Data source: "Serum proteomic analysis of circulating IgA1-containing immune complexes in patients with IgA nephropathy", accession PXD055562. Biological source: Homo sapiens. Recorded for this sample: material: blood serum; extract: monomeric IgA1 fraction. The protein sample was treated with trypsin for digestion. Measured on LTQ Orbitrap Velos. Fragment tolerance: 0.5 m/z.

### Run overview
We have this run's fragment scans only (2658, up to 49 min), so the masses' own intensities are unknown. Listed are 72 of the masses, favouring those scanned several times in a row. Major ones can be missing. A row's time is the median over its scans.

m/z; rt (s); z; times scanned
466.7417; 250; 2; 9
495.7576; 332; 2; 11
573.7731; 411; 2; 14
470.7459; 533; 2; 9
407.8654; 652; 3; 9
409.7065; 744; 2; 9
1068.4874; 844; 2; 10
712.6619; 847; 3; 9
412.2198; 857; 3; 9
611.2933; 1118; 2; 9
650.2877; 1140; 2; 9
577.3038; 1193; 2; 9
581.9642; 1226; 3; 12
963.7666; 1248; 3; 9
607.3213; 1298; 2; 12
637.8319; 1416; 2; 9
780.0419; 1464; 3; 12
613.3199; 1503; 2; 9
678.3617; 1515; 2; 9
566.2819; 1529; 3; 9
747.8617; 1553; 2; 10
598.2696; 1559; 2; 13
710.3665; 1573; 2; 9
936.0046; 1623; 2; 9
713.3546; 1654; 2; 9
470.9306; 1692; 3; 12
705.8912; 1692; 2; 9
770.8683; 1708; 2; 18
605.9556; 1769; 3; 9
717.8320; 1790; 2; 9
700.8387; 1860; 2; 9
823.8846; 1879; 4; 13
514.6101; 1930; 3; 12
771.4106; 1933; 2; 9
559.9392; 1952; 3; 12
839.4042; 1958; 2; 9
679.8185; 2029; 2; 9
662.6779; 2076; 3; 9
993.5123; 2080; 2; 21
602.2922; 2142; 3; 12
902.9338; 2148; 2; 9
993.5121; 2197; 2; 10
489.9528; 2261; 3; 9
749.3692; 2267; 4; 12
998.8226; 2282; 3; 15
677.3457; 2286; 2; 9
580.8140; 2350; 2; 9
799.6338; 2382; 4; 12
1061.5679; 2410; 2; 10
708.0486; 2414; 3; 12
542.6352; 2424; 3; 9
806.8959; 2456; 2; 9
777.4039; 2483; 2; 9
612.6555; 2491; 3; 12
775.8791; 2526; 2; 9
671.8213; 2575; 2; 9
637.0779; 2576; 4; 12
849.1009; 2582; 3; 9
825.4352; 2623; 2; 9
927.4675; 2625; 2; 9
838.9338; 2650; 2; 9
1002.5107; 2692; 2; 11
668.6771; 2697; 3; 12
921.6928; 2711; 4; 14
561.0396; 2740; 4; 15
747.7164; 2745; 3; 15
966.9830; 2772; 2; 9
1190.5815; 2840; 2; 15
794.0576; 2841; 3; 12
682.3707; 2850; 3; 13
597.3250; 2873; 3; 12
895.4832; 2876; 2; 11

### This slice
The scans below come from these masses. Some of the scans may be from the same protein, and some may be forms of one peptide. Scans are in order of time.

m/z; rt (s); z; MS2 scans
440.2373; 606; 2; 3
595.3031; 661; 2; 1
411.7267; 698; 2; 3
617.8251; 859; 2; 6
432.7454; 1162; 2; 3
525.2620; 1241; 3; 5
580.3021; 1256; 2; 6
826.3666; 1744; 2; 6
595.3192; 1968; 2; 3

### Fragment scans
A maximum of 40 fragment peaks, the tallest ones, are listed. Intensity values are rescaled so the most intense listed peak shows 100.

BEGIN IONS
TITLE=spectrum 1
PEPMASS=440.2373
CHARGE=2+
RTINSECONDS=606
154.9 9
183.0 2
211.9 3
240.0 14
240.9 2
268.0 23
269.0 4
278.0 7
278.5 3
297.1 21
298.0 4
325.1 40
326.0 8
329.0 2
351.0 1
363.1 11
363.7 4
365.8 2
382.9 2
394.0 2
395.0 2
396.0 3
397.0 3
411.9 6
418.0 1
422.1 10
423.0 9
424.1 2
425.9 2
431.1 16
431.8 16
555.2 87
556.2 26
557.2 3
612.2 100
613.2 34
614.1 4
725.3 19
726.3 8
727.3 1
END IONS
Proposed peptide: GPLGEPGPR 0.70
Assignments: b2 = 154.9, a3 = 240.0, b3 = 268.0, y5²⁺ = 278.0, a4 = 297.1, b4 = 325.1, y7²⁺ = 363.1, y8²⁺ = 411.9, parent-H2O²⁺ = 431.1, y5 = 555.2, y5 iso1 = 556.2, y6 = 612.2, y6 iso1 = 613.2, y7 = 725.3, y7 iso1 = 726.3

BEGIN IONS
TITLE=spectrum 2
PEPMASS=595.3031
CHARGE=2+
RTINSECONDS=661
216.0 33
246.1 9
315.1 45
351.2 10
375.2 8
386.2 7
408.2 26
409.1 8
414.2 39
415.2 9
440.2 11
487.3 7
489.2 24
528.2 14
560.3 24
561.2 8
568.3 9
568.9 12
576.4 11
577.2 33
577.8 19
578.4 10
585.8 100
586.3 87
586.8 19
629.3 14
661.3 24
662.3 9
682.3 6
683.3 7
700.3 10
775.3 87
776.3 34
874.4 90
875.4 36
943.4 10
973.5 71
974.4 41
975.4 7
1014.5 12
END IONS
Proposed peptide: VTDVIEGTEVQ 0.40
Assignments: y2 = 246.1, y3 = 375.2, b5 = 528.2, parent-H2O²⁺ = 586.3, a6 = 629.3, y7 = 775.3, y7 iso1 = 776.3, y8 = 874.4, y8 iso1 = 875.4

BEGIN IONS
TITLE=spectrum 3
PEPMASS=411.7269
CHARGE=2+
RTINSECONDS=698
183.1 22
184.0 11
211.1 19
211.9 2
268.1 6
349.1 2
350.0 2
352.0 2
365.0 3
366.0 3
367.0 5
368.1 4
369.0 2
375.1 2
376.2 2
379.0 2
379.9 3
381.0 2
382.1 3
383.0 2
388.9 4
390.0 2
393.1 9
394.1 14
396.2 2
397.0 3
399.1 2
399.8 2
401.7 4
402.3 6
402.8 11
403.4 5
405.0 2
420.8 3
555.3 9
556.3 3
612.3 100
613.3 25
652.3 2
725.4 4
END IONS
Proposed peptide: unassigned

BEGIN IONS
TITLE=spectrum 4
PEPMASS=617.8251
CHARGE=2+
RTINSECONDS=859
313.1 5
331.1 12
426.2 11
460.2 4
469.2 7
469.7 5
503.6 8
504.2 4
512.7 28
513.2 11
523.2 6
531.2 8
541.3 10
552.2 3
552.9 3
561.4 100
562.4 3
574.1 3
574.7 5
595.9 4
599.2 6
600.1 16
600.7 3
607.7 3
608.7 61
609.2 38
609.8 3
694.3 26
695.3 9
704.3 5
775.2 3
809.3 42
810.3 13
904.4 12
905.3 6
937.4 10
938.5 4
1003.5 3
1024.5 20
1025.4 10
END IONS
Proposed peptide: LPSKDYAEVGR 0.99
Assignments: y3-H2O = 313.1, y3 = 331.1, b4 = 426.2, y4 = 460.2, y8²⁺ = 469.2, y9²⁺ = 512.7, b5-H2O = 523.2, y5 = 531.2, b5 = 541.3, y10-H2O²⁺ = 552.2, y10²⁺ = 561.4, parent-H2O²⁺ = 608.7, y6 = 694.3, y6 iso1 = 695.3, b6 = 704.3, b7 = 775.2, y7 = 809.3, y7 iso1 = 810.3, b8 = 904.4, b8 iso1 = 905.3, y8 = 937.4, y8 iso1 = 938.5, b9 = 1003.5, y9 = 1024.5, y9 iso1 = 1025.4

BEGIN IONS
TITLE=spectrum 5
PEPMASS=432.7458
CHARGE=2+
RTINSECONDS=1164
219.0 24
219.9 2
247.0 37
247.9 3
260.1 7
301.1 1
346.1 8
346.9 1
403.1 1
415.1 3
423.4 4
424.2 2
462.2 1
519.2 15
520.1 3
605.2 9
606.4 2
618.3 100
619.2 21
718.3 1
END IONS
Proposed peptide: FVVGSDLK 0.99
Assignments: a2 = 219.0, b2 = 247.0, y2 = 260.1, b3 = 346.1, b4 = 403.1, y5 = 519.2, y5 iso1 = 520.1, b6 = 605.2, b6 iso1 = 606.4, y6 = 618.3, y6 iso1 = 619.2, b7 = 718.3

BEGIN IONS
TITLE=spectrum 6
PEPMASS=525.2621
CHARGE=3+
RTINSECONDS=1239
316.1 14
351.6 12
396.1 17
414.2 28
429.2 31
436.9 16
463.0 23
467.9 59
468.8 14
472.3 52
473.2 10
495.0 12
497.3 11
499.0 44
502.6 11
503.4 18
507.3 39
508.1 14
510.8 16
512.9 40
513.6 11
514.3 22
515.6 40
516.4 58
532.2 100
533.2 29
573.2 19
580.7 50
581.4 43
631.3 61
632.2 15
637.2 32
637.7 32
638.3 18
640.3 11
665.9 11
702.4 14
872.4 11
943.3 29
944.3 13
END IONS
Proposed peptide: GDKLPECEAVCGKPK 0.99
Assignments: y6²⁺ = 316.1, y7²⁺ = 351.6, b4-H2O = 396.1, b4 = 414.2, y4 = 429.2, b8²⁺ = 436.9, y9²⁺ or y13³⁺ = 467.9, b9²⁺ = 472.3, y5 = 532.2, y5 iso1 = 533.2, b11²⁺ = 573.2, y11²⁺ = 580.7, y6 = 631.3, y6 iso1 = 632.2, y12²⁺ = 637.7, b6 = 640.3, b13²⁺ = 665.9, y7 = 702.4, b8 = 872.4, b9 = 943.3, b9 iso1 = 944.3

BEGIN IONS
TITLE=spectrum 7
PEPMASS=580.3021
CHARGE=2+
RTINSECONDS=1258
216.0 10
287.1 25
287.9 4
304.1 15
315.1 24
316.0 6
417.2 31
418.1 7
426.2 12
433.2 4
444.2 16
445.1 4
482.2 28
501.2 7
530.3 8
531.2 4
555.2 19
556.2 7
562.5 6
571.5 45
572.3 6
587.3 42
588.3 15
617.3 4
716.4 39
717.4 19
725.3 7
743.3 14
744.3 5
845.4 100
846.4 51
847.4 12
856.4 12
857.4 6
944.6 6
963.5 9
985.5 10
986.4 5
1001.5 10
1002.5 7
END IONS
Proposed peptide: TGGVEEGLLER 0.99
Assignments: b3 = 216.0, a4 or y2-NH3 = 287.1, y2 = 304.1, b4 = 315.1, y3 = 417.2, y3 iso1 = 418.1, b5-H2O = 426.2, b5 = 444.2, b5 iso1 = 445.1, y9²⁺ = 501.2, y4 = 530.3, y4 iso1 = 531.2, b6-H2O = 555.2, parent-H2O²⁺ = 571.5, y5 = 587.3, y5 iso1 = 588.3, y6 = 716.4, y6 iso1 = 717.4, b8-H2O = 725.3, b8 = 743.3, b8 iso1 = 744.3, y7 = 845.4, y7 iso1 = 846.4, b9 = 856.4, b9 iso1 = 857.4, y8 = 944.6, b10 = 985.5, b10 iso1 = 986.4, y9 = 1001.5, y9 iso1 = 1002.5

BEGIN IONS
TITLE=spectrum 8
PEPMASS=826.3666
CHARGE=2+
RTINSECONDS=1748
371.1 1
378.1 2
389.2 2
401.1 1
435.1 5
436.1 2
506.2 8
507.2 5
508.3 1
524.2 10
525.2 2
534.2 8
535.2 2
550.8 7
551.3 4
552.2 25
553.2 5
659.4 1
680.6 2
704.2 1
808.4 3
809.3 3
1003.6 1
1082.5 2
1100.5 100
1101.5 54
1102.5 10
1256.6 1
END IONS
Proposed peptide: EYCGVPGDGDEELLR 0.90
Assignments: b3-H2O = 378.1, b4-H2O = 435.1, b4-H2O iso1 = 436.1, a5 = 524.2, b5-H2O = 534.2, b5-H2O iso1 = 535.2, y10²⁺ = 550.8, b5 = 552.2, b5 iso1 = 553.2, y5 = 659.4, y13²⁺ = 680.6, y10-H2O = 1082.5, y10 = 1100.5, y10 iso1 = 1101.5

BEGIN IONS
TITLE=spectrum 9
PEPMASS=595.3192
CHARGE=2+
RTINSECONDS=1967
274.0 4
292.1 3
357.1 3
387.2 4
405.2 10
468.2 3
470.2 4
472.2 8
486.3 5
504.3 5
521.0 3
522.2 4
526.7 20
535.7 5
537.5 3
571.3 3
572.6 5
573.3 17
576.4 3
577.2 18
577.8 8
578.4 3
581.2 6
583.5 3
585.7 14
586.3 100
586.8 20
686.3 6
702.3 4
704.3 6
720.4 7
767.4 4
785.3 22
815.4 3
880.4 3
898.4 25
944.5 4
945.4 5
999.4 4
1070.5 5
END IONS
Proposed peptide: LDQIESVITAT 0.99
Assignments: y3-H2O = 274.0, y3 = 292.1, b3 = 357.1, y4-H2O = 387.2, y4 = 405.2, b4 = 470.2, y5-H2O = 486.3, y5 = 504.3, a5 = 571.3, y6-H2O = 573.3, b5-H2O = 581.2, parent-H2O²⁺ = 586.3, b6 = 686.3, y7-H2O = 702.3, y7 = 720.4, b7-H2O = 767.4, b7 = 785.3, y8-H2O = 815.4, b8-H2O = 880.4, b8 = 898.4, y9-NH3 = 944.5, b9 = 999.4, b10 = 1070.5

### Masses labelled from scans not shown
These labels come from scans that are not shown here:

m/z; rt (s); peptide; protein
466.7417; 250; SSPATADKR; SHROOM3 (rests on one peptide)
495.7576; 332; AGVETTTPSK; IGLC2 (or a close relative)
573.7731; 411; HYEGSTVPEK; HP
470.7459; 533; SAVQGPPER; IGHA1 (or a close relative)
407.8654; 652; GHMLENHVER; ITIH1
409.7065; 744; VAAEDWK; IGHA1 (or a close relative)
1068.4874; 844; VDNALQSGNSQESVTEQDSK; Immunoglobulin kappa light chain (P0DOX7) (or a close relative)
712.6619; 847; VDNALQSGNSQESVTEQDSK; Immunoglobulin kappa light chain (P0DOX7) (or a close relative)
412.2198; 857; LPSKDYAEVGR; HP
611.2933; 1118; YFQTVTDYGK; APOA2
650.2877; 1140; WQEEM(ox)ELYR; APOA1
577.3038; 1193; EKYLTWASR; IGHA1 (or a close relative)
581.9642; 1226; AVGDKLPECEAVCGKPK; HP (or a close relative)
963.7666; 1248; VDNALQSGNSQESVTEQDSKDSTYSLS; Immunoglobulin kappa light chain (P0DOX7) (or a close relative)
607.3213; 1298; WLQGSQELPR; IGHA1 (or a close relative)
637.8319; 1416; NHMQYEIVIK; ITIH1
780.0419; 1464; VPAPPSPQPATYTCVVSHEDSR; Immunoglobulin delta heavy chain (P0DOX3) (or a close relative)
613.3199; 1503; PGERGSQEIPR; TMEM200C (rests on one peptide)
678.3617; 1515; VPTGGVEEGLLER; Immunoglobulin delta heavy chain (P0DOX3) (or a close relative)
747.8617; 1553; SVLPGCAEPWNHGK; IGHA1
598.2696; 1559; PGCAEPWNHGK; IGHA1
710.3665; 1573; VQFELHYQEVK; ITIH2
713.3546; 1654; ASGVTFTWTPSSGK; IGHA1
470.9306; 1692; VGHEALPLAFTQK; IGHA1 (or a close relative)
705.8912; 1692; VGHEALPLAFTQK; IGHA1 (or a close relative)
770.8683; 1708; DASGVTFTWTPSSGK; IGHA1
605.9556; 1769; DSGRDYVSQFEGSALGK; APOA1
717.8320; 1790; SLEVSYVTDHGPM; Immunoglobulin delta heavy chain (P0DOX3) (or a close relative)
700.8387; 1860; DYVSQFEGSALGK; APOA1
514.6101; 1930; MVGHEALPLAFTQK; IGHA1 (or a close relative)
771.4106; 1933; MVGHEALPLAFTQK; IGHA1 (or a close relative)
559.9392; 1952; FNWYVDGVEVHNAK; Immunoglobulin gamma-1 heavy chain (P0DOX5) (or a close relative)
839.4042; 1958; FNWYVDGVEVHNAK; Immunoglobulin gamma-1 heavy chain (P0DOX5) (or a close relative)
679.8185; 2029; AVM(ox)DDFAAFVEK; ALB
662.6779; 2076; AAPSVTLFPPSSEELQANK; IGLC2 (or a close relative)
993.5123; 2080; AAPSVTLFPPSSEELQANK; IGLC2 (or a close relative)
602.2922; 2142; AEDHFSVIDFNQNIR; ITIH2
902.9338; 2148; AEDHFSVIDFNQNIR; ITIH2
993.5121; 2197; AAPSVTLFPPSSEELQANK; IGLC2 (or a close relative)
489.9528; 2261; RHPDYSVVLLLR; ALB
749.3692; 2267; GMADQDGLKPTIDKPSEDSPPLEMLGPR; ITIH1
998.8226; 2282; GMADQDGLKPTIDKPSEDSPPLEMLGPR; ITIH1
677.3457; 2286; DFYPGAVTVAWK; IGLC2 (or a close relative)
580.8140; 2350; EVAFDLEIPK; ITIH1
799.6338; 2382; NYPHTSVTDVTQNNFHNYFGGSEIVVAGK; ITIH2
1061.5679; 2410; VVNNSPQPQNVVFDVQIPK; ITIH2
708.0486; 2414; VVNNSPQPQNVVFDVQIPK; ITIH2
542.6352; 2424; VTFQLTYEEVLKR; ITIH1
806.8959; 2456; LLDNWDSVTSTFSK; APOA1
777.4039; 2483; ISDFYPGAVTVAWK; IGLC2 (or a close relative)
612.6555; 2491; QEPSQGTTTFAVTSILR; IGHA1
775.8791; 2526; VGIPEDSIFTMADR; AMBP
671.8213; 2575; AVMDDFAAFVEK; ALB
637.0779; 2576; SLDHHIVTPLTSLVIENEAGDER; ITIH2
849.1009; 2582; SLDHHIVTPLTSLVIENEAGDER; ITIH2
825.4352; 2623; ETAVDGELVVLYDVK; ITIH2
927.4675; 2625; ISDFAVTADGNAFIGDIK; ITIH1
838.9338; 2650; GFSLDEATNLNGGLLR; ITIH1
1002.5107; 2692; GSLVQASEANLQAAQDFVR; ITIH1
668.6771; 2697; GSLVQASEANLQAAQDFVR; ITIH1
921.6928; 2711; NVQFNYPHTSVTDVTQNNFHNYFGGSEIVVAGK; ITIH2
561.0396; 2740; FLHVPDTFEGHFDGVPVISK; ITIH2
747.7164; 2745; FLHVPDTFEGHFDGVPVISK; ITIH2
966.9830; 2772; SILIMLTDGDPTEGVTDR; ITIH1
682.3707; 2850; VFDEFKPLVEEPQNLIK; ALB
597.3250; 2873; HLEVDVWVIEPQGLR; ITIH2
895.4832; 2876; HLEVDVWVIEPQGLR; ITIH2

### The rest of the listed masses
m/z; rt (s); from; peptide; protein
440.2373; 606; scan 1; GPLGEPGPR (uncertain); -
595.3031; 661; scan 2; VTDVIEGTEVQ (only a guess); TTN, if the peptide is right
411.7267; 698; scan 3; unlabelled; -
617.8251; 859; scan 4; LPSKDYAEVGR; HP
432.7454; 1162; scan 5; FVVGSDLK; Immunoglobulin delta heavy chain (P0DOX3) (or a close relative)
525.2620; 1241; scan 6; GDKLPECEAVCGKPK; HP (or a close relative)
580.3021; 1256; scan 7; TGGVEEGLLER; Immunoglobulin delta heavy chain (P0DOX3) (or a close relative)
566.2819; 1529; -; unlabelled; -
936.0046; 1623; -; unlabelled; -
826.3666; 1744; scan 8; EYCGVPGDGDEELLR; AMBP
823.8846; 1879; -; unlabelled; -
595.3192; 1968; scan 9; LDQIESVITAT; ITIH2
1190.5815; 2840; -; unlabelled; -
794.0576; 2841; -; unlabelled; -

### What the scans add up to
- Scans 4 and 6: 2 peptides of Haptoglobin (HP, P00738). These scans cover residues 139-153 and 267-277 of its 406 residues. 1 of the peptides could also come from a close relative.
- Scans 5 and 7: 2 peptides of Immunoglobulin delta heavy chain (P0DOX3). These scans cover residues 320-327 and 341-351 of its 512 residues. Each could also come from a close relative.